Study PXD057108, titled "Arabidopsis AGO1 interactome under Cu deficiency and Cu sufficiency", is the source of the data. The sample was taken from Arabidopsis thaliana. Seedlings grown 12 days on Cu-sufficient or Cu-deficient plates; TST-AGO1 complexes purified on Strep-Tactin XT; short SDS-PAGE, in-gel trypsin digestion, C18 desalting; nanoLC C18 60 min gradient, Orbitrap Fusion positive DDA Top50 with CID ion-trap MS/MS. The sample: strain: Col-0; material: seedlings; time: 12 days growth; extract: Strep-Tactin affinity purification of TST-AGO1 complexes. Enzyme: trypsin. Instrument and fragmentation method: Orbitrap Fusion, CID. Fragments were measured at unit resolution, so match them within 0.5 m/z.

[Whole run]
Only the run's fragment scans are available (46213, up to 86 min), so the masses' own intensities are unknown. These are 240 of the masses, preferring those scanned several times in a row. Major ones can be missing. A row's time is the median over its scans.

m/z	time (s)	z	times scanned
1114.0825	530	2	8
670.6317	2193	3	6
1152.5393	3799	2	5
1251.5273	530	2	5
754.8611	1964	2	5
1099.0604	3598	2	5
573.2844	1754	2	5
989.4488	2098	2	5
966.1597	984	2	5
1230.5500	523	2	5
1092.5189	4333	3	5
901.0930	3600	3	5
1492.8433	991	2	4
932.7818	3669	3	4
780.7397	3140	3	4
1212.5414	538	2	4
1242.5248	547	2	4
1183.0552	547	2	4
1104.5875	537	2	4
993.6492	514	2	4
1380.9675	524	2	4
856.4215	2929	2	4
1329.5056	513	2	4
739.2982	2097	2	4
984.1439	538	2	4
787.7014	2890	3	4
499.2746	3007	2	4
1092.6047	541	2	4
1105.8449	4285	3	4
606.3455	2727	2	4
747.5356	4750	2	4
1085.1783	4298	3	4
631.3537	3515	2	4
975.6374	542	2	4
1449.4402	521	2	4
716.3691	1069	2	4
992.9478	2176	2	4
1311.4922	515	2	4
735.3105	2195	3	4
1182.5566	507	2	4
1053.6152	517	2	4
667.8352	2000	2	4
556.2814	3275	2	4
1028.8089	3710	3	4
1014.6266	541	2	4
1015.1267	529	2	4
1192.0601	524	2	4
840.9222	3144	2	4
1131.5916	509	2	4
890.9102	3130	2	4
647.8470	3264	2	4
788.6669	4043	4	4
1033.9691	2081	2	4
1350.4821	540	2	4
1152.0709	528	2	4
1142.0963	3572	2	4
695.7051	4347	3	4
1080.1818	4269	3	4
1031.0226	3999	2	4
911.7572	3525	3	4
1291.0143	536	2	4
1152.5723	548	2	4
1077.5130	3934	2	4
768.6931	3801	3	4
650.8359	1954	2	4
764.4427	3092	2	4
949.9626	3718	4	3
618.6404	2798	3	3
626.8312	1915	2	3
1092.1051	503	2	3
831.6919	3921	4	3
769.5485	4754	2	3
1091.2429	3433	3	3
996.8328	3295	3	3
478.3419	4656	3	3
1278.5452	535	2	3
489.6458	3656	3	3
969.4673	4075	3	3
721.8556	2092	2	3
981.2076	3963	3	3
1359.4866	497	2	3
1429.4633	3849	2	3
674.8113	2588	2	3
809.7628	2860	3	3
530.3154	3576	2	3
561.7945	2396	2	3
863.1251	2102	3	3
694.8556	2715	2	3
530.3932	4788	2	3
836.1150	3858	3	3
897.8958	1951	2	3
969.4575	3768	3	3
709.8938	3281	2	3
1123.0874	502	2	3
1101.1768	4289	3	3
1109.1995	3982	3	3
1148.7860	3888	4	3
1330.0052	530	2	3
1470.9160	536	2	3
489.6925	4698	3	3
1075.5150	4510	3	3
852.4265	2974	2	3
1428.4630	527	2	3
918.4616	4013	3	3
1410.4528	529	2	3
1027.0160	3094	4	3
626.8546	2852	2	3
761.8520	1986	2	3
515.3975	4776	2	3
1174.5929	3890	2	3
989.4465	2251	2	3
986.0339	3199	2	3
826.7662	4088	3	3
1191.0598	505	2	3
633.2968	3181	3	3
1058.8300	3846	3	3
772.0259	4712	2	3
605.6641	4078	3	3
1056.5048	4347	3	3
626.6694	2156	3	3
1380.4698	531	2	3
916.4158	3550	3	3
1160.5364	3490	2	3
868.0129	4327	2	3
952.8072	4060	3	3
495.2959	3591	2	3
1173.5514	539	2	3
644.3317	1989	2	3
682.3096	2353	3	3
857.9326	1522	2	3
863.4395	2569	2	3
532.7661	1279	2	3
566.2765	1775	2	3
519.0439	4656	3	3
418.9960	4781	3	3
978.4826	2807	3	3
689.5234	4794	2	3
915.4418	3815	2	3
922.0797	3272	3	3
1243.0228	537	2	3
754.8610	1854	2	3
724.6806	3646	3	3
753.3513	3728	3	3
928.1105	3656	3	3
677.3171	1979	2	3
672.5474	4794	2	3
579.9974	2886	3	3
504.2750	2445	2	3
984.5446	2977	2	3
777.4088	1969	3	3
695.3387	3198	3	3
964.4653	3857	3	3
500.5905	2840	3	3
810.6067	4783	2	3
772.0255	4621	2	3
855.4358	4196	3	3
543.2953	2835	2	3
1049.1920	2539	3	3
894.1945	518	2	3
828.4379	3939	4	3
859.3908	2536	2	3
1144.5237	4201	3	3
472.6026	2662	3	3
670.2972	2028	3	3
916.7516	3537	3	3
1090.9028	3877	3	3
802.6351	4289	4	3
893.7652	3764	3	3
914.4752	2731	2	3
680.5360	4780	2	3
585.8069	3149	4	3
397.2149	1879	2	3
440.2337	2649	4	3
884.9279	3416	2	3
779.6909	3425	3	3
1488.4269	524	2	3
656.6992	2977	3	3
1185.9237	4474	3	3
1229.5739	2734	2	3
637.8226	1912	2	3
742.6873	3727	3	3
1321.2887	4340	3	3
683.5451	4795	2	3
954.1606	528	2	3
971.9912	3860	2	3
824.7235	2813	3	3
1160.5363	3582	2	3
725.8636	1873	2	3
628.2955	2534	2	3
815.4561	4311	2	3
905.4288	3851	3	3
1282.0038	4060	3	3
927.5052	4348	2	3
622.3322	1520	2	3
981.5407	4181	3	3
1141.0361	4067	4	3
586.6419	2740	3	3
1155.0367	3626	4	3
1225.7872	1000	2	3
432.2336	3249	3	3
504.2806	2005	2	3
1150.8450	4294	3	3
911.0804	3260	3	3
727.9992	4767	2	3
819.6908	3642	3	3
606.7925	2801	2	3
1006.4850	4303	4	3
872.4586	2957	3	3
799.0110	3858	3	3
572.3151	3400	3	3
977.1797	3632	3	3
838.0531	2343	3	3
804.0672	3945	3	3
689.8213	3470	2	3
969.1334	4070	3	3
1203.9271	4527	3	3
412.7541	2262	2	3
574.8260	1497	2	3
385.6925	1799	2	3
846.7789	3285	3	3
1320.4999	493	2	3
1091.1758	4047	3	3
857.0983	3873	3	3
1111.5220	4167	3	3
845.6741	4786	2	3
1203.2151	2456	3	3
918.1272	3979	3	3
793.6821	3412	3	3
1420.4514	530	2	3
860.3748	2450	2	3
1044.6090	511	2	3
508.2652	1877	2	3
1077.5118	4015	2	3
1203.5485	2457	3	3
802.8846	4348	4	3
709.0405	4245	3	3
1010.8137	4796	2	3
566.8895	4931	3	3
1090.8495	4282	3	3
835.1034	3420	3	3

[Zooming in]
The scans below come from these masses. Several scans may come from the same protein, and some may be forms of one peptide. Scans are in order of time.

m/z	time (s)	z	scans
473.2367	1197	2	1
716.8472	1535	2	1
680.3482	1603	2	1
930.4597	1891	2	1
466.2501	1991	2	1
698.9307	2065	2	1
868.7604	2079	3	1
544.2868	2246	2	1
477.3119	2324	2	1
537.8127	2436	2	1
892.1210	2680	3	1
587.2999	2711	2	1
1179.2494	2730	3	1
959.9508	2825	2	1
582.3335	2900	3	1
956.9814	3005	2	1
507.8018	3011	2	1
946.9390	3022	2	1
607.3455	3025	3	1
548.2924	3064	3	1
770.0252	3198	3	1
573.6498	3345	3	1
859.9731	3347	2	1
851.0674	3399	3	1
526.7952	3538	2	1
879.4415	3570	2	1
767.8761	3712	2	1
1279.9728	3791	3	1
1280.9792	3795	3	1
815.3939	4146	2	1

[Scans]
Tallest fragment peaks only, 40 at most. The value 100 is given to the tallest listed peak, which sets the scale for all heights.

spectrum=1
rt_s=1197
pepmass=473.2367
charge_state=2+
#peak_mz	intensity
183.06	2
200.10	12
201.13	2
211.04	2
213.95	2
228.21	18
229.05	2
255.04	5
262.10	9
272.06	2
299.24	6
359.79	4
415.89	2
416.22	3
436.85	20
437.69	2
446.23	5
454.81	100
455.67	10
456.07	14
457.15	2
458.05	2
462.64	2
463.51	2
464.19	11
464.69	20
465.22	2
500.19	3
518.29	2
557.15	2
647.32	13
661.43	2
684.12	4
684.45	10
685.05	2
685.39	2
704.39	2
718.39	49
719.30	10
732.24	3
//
Peak assignments: y4 518.29, y5 647.32, y6 718.39, y6 2+ 359.79, y7 2+ 416.22, b2 228.21, b3 299.24, a2 200.10, prec-H2O 2+ 464.19, y6 13C 719.30
Match: NLAEENQK [98%]
Protein: Protein CASP (CASP, Q9LS42)

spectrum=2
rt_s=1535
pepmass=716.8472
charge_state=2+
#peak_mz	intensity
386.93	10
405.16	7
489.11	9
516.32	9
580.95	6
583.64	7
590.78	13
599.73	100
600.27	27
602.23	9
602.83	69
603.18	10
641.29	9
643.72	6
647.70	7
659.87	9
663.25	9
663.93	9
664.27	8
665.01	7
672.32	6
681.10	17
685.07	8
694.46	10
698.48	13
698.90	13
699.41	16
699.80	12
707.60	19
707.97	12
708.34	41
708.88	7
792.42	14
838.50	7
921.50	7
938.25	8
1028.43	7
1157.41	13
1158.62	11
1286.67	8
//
Peak assignments: y3 405.16, y6 792.42, y7 921.50, y10 2+ 659.87, b5 641.29, b8 1028.43, b9 1157.41, b10 1286.67, b10 2+ 643.72, prec-H2O 2+ 707.60
Match: NRQLEQQMEEK [99%]
Protein: Protein CASP (CASP, Q9LS42)

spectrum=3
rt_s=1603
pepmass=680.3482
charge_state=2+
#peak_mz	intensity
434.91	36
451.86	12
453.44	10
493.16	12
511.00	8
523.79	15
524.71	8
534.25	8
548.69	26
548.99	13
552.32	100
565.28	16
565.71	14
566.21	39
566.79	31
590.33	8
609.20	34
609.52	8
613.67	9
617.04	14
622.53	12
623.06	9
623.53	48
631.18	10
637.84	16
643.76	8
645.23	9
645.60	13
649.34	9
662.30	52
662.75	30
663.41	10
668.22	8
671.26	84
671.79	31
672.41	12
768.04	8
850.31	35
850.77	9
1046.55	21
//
Peak assignments: y8 850.31, y10 1046.55, y10 2+ 523.79, y11 2+ 552.32, y12 2+ 609.20, b6-NH3 493.16, prec-H2O 2+ 671.26
Match: AANGPVSSSNSLQK [90%]
Protein: Uncharacterized protein (At3g45630, A0A654FD35)

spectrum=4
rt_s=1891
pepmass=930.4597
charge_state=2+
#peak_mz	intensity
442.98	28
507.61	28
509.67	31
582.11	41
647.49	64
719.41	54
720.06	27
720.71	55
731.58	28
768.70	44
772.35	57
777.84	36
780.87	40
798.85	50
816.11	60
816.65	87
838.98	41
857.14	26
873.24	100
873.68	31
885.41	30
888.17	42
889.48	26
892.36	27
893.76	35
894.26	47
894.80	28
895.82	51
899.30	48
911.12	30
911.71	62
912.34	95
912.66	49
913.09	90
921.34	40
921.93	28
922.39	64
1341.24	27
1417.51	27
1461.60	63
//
Peak assignments: y6 647.49, y8 889.48, y9 2+ 509.67, y14 1461.60, y14 2+ 731.58, y15 2+ 780.87, prec-H2O 2+ 921.34
Match: SPDVSNGNAELEGSTVKR [90%]
Protein: Histone-lysine N-methyltransferase, H3 lysine-9 specific SUVH1 (SUVH1, Q9FF80)

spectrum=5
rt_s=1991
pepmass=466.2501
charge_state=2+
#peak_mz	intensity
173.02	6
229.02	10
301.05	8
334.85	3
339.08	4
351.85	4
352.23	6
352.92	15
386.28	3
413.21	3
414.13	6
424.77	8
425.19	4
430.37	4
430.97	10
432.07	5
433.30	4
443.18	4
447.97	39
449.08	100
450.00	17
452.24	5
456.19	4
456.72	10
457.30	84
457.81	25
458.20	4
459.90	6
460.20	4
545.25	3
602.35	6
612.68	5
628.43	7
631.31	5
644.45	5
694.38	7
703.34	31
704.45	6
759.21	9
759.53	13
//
Peak assignments: none made
Match: none found

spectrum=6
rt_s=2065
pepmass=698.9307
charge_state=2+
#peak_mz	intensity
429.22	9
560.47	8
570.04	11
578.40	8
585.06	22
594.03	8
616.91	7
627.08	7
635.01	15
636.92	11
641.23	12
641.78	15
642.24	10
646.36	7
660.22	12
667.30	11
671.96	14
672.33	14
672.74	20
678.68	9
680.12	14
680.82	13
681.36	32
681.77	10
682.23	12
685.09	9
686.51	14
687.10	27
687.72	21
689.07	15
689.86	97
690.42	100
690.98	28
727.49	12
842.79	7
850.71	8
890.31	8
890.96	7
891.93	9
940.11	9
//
Peak assignments: y4 429.22, y7 727.49, y11 2+ 578.40, y12 2+ 635.01, b12-H2O 2+ 616.91, prec-H2O 2+ 689.86
Match: QLIISDKGLPGKK [90%]
Protein: Probable inactive shikimate kinase like 2, chloroplastic (SKL2, O82290)

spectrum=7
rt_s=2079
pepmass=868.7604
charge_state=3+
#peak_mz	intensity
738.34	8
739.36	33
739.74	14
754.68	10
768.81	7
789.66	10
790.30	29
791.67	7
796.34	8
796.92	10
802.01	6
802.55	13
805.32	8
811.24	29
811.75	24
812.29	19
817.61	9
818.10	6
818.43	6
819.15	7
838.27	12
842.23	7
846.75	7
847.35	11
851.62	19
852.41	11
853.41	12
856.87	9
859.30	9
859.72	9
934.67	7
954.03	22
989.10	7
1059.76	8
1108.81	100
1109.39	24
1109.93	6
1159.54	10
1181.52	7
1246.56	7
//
Peak assignments: y6 738.34, y7 853.41, y15 2+ 796.92, y19 2+ 989.10, y22 2+ 1108.81, y22 3+ 739.36, y23 2+ 1159.54, b17 2+ 789.66
Match: ISSTPAAASEPSKAAAHSSDYAPYPK [90%]
Protein: GEM-like protein 1 (FIP1, Q9SE96)

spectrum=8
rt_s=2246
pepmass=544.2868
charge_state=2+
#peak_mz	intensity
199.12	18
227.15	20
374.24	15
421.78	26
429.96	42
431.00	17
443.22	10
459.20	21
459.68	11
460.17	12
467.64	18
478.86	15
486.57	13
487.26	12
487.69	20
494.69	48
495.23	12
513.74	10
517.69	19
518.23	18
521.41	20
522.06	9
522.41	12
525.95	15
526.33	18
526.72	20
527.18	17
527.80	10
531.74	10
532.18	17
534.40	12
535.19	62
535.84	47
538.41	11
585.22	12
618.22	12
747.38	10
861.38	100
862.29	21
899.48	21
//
Peak assignments: y4 374.24, y6 618.22, y7 747.38, y8 861.38, y9 2+ 487.69, b2 227.15, b5 585.22, b8 899.48, a2 199.12, b9 2+ or y9-H2O 2+ 478.86, prec-H2O 2+ 535.19, y8 13C 862.29
Match: ILNEDEGKGL [99%]
Protein: UDP-glucuronic acid decarboxylase 1 (UXS1, Q8VZC0)

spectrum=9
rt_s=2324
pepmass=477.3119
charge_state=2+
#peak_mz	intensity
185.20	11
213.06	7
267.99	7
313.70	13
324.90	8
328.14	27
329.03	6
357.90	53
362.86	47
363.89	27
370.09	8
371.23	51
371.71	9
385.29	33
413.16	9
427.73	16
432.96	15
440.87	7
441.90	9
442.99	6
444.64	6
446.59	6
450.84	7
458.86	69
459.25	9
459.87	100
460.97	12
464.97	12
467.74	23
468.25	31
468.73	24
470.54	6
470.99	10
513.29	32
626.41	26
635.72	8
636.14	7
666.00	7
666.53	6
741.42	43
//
Peak assignments: y3 385.29, y4 513.29, y5 626.41, y5 2+ 313.70, y6 741.42, y6 2+ 371.23, y7 2+ 427.73, b2 213.06, b3 328.14, b6 666.53, a2 185.20, prec-H2O 2+ 468.25
Match: VLDIKPLR [99%]
Protein: Histone-lysine N-methyltransferase, H3 lysine-9 specific SUVH1 (SUVH1, Q9FF80) (or a close relative)

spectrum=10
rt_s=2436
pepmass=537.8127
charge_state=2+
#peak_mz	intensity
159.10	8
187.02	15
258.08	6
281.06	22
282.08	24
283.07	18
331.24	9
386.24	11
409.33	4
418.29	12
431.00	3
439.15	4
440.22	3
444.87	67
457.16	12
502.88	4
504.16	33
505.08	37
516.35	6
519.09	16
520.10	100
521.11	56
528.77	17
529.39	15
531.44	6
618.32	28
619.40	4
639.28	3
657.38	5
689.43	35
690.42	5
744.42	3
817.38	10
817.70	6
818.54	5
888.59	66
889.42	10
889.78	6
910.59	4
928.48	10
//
Peak assignments: y3 331.24, y4 418.29, y5 531.44, y6 618.32, y7 689.43, y8 817.38, y8 2+ 409.33, y9 888.59, y9 2+ 444.87, b2 187.02, b3 258.08, b4 386.24, b5 457.16, b7 657.38, b8 744.42, b10 928.48, b5-H2O 439.15, b7-H2O 639.28, b10-H2O 910.59, a2 159.10, a6 516.35, prec-H2O 2+ 528.77, y6 13C 619.40, y7 13C 690.42, y9 13C 889.42
Match: SVAQASLSALK [99%]
Protein: Probable inactive shikimate kinase like 2, chloroplastic (SKL2, O82290)

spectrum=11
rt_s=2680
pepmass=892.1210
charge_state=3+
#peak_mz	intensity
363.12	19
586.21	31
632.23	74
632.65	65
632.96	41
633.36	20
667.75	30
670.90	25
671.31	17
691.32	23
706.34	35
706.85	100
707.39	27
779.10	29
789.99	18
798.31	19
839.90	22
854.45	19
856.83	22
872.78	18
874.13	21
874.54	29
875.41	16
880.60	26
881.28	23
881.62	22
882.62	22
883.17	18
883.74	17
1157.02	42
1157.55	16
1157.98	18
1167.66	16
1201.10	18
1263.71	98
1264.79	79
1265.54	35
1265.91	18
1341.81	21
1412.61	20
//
Peak assignments: y3 363.12, y6 691.32, y12 1263.71, y12 2+ 632.23, y13 2+ 667.75, y15 2+ 789.99, b6 586.21, b9 881.28, b13 2+ 670.90, b14 2+ 706.85, b16 2+ 798.31, b23 2+ 1157.02, b18-H2O 2+ 882.62
Match: ASSVKIPVVSQEDAPSGETTSQLSEK [90%]
Protein: ADP,ATP carrier protein 2, chloroplastic (AATP2, P92935)

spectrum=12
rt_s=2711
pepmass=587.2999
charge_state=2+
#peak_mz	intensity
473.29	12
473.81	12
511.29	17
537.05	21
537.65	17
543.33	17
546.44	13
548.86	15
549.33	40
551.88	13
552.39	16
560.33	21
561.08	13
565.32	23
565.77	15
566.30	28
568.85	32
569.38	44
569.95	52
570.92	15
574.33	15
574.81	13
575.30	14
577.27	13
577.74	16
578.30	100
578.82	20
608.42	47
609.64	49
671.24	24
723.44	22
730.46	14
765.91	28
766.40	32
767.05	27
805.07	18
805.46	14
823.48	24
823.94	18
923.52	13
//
Peak assignments: y5 560.33, y6 723.44, y8 923.52, b6 671.24, prec-H2O 2+ 578.30
Match: SYSIYGQLSR [98%]
Protein: Uncharacterized protein (At3g45630, A0A654FD35)

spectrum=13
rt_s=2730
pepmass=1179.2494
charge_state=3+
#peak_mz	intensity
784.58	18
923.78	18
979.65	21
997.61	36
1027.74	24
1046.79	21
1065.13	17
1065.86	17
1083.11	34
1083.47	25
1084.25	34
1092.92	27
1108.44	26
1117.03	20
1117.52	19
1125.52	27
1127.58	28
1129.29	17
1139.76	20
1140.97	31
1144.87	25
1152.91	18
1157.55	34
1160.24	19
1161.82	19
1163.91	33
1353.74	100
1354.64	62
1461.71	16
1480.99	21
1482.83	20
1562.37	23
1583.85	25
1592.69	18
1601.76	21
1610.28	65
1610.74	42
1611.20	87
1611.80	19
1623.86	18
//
Peak assignments: y7 784.58, y10 1157.55, y12 1353.74, y13 1482.83, y14 1583.85, y21 2+ 1163.91, y29 2+ 1610.28, b9 979.65, b10 1108.44, b15 1623.86, b19 2+ 1027.74, b21 2+ 1140.97, b27 2+ 1461.71, b20-H2O 2+ 1083.11, y12 13C 1354.64
Match: TSKPYSTVDETATNKESITEPVEEDVATQPIR [90%]
Protein: Protein FATTY ACID EXPORT 1, chloroplastic (FAX1, Q93V66)

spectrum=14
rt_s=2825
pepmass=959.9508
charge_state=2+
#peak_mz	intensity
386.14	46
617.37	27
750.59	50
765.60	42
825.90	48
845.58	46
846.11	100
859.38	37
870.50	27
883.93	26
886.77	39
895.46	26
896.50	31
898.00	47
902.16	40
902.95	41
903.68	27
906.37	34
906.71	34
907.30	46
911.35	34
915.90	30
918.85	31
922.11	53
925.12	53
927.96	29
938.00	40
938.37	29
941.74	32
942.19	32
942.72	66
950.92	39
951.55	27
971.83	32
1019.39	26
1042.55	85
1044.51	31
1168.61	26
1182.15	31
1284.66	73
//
Peak assignments: y10 1042.55, y12 1284.66, b10 1168.61, y9-NH3 938.37, b5-H2O 617.37, b7-H2O 859.38, prec-H2O 2+ 950.92
Match: KYVEDLESGFSSDVESK [90%]
Protein: Protein CASP (CASP, Q9LS42)

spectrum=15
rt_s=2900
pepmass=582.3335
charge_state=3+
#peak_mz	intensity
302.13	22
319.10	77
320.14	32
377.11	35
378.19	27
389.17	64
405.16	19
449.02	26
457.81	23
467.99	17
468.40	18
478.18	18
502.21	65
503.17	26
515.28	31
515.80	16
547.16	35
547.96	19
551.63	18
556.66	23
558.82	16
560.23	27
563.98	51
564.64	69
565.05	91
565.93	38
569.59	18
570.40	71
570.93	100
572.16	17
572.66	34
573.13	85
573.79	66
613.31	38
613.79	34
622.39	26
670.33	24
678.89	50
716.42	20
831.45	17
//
Peak assignments: y3 389.17, y4 502.21, y6 716.42, y7 831.45, y10 2+ 565.05, b9 2+ 457.81, b10 2+ 515.28, b12 2+ 622.39, b13 2+ 678.89, y4 13C 503.17
Match: QTGKTTIAIDTILNQK [90%]
Protein: ATP synthase subunit alpha, mitochondrial (ATPA, P92549)

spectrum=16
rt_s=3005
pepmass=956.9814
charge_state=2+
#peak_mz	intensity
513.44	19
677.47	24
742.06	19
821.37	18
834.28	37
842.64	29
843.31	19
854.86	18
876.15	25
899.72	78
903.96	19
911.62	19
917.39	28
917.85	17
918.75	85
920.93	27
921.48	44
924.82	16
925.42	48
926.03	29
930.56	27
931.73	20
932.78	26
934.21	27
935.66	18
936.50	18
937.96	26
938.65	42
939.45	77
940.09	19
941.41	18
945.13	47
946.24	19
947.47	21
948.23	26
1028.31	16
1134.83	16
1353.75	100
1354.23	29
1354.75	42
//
Peak assignments: y4 513.44, y8 899.72, y9 1028.31, y12 1353.75, y12 2+ 677.47, y13 2+ 742.06, prec-H2O 2+ 948.23
Match: ESITEPVEEDVATQPIR [90%]
Protein: Protein FATTY ACID EXPORT 1, chloroplastic (FAX1, Q93V66)

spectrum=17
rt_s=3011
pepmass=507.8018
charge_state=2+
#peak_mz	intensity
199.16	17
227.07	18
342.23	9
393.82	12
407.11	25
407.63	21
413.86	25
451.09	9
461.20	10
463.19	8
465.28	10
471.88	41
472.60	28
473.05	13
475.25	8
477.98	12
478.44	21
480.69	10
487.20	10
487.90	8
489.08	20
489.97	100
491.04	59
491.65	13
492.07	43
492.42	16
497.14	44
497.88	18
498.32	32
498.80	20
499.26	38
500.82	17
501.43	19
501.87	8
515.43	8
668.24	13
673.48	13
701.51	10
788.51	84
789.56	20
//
Peak assignments: y4 515.43, y6 673.48, y7 788.51, b2 227.07, b3 342.23, a2 199.16, prec-H2O 2+ 499.26, y7 13C 789.56
Match: LLDSANLLR [99%]
Protein: Uncharacterized protein (At3g45630, A0A654FD35)

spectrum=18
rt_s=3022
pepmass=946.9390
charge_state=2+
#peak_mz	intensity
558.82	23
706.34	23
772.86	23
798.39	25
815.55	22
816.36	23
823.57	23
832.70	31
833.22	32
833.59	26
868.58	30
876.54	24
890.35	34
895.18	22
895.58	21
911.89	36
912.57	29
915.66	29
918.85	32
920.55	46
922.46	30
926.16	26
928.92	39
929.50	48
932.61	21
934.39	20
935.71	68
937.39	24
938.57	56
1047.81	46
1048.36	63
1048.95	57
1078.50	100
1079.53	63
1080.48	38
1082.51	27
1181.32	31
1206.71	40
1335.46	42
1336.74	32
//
Peak assignments: y6 868.58, y8 1078.50, y9 1206.71, y10 1335.46, y13 2+ 832.70, b7 815.55, b8 912.57, y13-H2O 2+ 823.57, b7-NH3 798.39, b8-NH3 895.58, y8 13C 1079.53
Match: TQTQVEQPLC(+57.02)LEC(+57.02)MR [90%]
Protein: Beclin-1-like protein (ATG6, Q9M367)

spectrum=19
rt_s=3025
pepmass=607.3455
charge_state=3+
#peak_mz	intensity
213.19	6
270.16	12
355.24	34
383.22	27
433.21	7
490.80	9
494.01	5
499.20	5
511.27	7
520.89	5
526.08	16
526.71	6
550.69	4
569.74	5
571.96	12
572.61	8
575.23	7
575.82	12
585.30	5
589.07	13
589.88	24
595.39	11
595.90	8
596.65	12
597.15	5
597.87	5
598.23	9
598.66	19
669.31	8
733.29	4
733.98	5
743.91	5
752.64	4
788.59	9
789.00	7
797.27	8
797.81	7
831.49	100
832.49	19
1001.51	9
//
Peak assignments: y5 511.27, y7 752.64, y8 2+ 433.21, y9 2+ 490.80, y12 2+ 669.31, y13 2+ 733.29, y15 3+ 569.74, b3 355.24, b5 596.65, y14-H2O 2+ 788.59, b9-H2O 2+ or y14-H2O 3+ 526.08
Match: LIQKLEDDILKGYGSK [99%]
Protein: Protein CASP (CASP, Q9LS42)

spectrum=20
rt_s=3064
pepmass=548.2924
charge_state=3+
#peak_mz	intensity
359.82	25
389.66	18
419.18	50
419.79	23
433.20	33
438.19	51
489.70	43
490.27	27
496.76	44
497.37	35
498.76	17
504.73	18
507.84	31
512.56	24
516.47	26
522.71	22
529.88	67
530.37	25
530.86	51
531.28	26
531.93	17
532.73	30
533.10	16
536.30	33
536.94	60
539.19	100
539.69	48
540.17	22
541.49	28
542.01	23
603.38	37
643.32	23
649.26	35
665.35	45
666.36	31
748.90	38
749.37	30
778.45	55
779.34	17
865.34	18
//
Peak assignments: y3 438.19, y5 665.35, y6 778.45, y8 2+ 498.76, y11 2+ 649.26, b7 2+ 359.82, b8 865.34, b8 2+ 433.20, b9 2+ 489.70, b11 2+ 603.38, b13 2+ 748.90, y6 13C 779.34
Match: AKFGENAFLNIYQK [99%]
Protein: Protein CASP (CASP, Q9LS42)

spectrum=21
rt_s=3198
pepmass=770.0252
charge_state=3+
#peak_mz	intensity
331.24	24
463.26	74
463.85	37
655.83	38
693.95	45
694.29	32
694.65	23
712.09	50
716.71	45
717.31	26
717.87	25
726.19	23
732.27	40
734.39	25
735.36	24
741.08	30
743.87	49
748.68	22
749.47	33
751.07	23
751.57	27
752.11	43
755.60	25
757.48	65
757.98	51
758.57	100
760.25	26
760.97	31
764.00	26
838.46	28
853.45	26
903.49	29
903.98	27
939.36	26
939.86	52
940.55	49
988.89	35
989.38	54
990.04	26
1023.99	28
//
Peak assignments: y3 331.24, b16 2+ 716.71, b19 2+ 838.46, b20 2+ 903.98, b21 2+ 939.86, b22 2+ 989.38, b17-H2O 2+ 758.57, prec-H2O 3+ 764.00
Match: AEAAAAGGGNVFDEGDTAAMAVSPK picked at isotope +1 [60%]
Protein: ADP,ATP carrier protein 2, chloroplastic (AATP2, P92935), if the peptide is right

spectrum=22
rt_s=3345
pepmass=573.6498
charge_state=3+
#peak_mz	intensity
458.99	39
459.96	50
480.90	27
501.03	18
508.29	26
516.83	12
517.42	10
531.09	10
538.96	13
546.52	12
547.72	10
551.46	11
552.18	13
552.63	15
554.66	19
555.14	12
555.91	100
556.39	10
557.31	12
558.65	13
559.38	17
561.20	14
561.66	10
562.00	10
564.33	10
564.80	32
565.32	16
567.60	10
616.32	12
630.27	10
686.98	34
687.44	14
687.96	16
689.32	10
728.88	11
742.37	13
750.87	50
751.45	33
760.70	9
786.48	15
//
Peak assignments: y6 616.32, y12 2+ 630.27, y13 2+ 686.98, y14 2+ 750.87, y15 2+ 786.48, b4 459.96, b9 2+ 516.83, b10 2+ 552.18
Match: FAQLEDAKEAVSGIIK [99%]
Protein: Histone-lysine N-methyltransferase, H3 lysine-9 specific SUVH1 (SUVH1, Q9FF80)

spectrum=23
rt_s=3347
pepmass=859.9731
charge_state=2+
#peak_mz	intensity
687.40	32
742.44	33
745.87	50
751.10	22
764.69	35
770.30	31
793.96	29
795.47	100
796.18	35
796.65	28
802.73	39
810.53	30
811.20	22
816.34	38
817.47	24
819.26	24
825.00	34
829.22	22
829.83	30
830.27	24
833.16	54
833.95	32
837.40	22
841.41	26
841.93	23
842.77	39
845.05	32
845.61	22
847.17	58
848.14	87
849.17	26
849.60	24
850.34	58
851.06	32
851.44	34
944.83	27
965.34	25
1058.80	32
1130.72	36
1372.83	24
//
Peak assignments: y7 687.40, y8 816.34, y11 1130.72, y13 1372.83, y14 2+ 751.10, prec-H2O 2+ 851.06, y8 13C 817.47
Match: FAQLEDAKEAVSGIIK [90%]
Protein: Histone-lysine N-methyltransferase, H3 lysine-9 specific SUVH1 (SUVH1, Q9FF80)

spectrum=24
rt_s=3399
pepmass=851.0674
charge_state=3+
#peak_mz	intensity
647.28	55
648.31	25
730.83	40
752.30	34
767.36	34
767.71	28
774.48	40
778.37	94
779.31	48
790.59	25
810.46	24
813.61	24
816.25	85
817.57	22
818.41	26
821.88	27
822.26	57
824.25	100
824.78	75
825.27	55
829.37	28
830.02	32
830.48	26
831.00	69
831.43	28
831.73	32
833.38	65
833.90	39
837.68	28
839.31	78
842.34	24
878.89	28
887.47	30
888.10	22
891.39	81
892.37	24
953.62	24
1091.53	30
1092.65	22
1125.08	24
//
Peak assignments: y5 647.28, y6 778.37, y7 891.39, y9 1091.53, y14 2+ 831.73, b14 2+ 730.83, b15 2+ 774.48, b16 2+ 831.00, y5 13C 648.31, y6 13C 779.31, y7 13C 892.37, y9 13C 1092.65
Match: AQSDEETAGKQSEVSLLMDEVER [90%]
Protein: Protein CASP (CASP, Q9LS42)

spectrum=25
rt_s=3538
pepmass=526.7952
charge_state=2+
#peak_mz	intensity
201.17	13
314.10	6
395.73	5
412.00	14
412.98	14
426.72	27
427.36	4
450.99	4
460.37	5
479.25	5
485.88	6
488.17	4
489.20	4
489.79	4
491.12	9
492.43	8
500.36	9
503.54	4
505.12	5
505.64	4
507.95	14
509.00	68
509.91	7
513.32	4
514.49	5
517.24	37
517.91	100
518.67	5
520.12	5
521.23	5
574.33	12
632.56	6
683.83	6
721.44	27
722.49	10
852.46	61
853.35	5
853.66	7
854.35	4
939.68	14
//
Peak assignments: y4 460.37, y5 574.33, y6 721.44, y7 852.46, y7 2+ 426.72, y8 939.68, b2 201.17, b4 479.25, b3-H2O 314.10, prec-H2O 2+ 517.91, y6 13C 722.49, y7 13C 853.35
Match: LSMFNSLLK [99%]
Protein: Protein CASP (CASP, Q9LS42)

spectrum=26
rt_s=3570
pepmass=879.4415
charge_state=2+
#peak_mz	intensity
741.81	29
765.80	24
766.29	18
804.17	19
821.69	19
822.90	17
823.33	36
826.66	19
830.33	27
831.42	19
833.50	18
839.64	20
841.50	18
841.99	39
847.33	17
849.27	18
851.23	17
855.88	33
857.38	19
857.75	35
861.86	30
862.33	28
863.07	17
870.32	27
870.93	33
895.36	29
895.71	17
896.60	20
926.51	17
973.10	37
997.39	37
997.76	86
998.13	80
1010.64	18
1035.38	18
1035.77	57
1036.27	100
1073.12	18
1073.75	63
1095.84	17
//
Peak assignments: y8 895.36, prec-H2O 2+ 870.32
Match: IYEDDINPFAAFSKK [60%]
Protein: Protein CASP (CASP, Q9LS42), if the peptide is right

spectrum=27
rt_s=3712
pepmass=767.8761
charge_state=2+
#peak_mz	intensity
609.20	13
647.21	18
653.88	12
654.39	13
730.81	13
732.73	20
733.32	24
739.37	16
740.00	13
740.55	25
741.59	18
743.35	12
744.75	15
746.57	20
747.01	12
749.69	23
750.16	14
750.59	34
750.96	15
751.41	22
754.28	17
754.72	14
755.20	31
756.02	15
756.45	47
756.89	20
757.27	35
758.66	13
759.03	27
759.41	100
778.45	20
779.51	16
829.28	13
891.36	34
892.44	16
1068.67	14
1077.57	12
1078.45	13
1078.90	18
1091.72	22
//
Against scan 24, this peptide measures about 1016.44 Da lighter. The peaks in common include scan 24's y5, y6 and y7.
Peak assignments: y5 647.21, y6 778.45, y7 891.36, b7-H2O 739.37, prec-H2O 2+ 759.03, y7 13C 892.44
Match: QSEVSLLMDEVER [90%]
Protein: Protein CASP (CASP, Q9LS42)

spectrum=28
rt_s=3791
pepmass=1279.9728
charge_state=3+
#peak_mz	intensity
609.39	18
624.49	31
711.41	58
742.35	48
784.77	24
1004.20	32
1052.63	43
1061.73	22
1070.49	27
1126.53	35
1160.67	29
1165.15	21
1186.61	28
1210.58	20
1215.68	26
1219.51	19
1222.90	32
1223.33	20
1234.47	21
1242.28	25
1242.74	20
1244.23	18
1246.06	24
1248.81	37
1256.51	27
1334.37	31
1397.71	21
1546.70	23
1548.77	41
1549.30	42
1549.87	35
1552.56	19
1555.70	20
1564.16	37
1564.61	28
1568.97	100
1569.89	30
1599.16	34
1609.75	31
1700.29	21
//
Peak assignments: y6 624.49, y7 711.41, y10 1070.49, y15 1568.97, y15 2+ 784.77, y25 2+ 1242.28, y31 2+ 1548.77, b7 742.35, b25 2+ 1219.51, b31 2+ 1564.16, b34 2+ 1700.29, b23-H2O 2+ 1126.53, b25-H2O 2+ 1210.58, y32 2+ or b32-H2O 2+ 1599.16, y15 13C 1569.89
Match: LDPTDVTPPPPQPIPTGAAATTMPAESNPYVSPSPAPR [60%]
Protein: GEM-like protein 1 (FIP1, Q9SE96), if the peptide is right

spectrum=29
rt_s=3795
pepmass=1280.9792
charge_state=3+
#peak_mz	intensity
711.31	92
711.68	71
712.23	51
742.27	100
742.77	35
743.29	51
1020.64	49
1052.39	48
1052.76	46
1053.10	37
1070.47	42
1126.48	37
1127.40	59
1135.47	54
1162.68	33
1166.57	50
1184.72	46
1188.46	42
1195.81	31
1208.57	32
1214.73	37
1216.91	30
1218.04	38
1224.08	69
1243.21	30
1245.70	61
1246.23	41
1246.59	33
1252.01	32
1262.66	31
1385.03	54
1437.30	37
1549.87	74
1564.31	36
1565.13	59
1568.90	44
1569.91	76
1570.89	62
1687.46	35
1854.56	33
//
Peak assignments: y7 711.31, y10 1070.47, y11 1184.72, y15 1568.90, b7 742.27, b23 2+ 1135.47, b28 2+ 1385.03, b31 2+ 1564.31
Match: LDPTDVTPPPPQPIPTGAAATTMPAESNPYVSPSPAPR picked at isotope +3 [60%]
Protein: GEM-like protein 1 (FIP1, Q9SE96), if the peptide is right

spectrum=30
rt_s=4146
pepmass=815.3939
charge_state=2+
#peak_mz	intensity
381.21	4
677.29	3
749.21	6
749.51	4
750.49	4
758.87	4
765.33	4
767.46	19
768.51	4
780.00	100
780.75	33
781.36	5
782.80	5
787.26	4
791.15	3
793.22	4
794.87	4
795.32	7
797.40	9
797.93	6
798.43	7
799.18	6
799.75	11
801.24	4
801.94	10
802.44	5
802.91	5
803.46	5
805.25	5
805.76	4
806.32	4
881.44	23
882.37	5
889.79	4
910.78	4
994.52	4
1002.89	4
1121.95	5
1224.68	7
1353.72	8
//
Peak assignments: y3 381.21, y7 767.46, y8 881.44, y9 994.52, y11 1224.68, y12 1353.72, y12 2+ 677.29, y13 2+ 758.87, b6 749.21, y7 13C 768.51, y8 13C 882.37
Match: IYEDDINPFAAFSK [99%]
Protein: Protein CASP (CASP, Q9LS42)

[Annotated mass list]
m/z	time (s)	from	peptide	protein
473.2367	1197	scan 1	NLAEENQK	CASP
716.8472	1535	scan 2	NRQLEQQMEEK	CASP
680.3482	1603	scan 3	AANGPVSSSNSLQK	Uncharacterized protein (A0A654FD35)
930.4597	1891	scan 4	SPDVSNGNAELEGSTVKR	SUVH1
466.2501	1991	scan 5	no label	-
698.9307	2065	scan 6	QLIISDKGLPGKK	SKL2
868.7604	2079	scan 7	ISSTPAAASEPSKAAAHSSDYAPYPK	FIP1
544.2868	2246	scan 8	ILNEDEGKGL	UXS1
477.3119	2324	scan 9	VLDIKPLR	SUVH1 (or a close relative)
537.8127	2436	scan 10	SVAQASLSALK	SKL2
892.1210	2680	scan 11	ASSVKIPVVSQEDAPSGETTSQLSEK	AATP2
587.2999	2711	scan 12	SYSIYGQLSR	Uncharacterized protein (A0A654FD35)
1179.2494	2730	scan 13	TSKPYSTVDETATNKESITEPVEEDVATQPIR	FAX1
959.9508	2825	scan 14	KYVEDLESGFSSDVESK	CASP
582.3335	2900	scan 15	QTGKTTIAIDTILNQK	ATPA
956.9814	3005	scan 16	ESITEPVEEDVATQPIR	FAX1
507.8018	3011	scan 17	LLDSANLLR	Uncharacterized protein (A0A654FD35)
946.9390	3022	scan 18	TQTQVEQPLC(+57.02)LEC(+57.02)MR	ATG6
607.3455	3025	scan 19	LIQKLEDDILKGYGSK	CASP
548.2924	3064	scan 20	AKFGENAFLNIYQK	CASP
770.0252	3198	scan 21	AEAAAAGGGNVFDEGDTAAMAVSPK picked at isotope +1 (uncertain)	AATP2, if the peptide is right
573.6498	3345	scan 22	FAQLEDAKEAVSGIIK	SUVH1
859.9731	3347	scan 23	FAQLEDAKEAVSGIIK	SUVH1
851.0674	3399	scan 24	AQSDEETAGKQSEVSLLMDEVER	CASP
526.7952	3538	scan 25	LSMFNSLLK	CASP
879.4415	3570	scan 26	IYEDDINPFAAFSKK (uncertain)	CASP, if the peptide is right
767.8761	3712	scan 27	QSEVSLLMDEVER	CASP
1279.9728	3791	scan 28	LDPTDVTPPPPQPIPTGAAATTMPAESNPYVSPSPAPR (uncertain)	FIP1, if the peptide is right
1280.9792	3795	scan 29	LDPTDVTPPPPQPIPTGAAATTMPAESNPYVSPSPAPR picked at isotope +3 (uncertain)	FIP1, if the peptide is right
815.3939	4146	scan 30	IYEDDINPFAAFSK	CASP

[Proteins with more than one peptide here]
- Scans 1, 2, 14, 19, 20, 24, 25, 27 and 30: 9 peptides of Protein CASP (CASP, Q9LS42). These scans cover residues 82-90, 103-116, 175-185, 196-203, 245-267, 457-472, 578-594 and 598-611 of its 689 residues. Scan 26 may belong here too.
- Scans 3, 12 and 17: 3 peptides of Uncharacterized protein (At3g45630, A0A654FD35). These scans cover residues 346-359, 700-709 and 797-805 of its 989 residues.
- Scans 4, 9, 22 and 23: 3 peptides of Histone-lysine N-methyltransferase, H3 lysine-9 specific SUVH1 (SUVH1, Q9FF80). These scans cover residues 14-21, 108-125 and 172-187 of its 670 residues. 1 of the peptides could also come from a close relative.
- Scans 6 and 10: 2 peptides of Probable inactive shikimate kinase like 2, chloroplastic (SKL2, O82290). These scans cover residues 331-354 of its 387 residues.
- Scans 13 and 16: 2 peptides of Protein FATTY ACID EXPORT 1, chloroplastic (FAX1, Q93V66). These scans cover residues 65-96 of its 226 residues.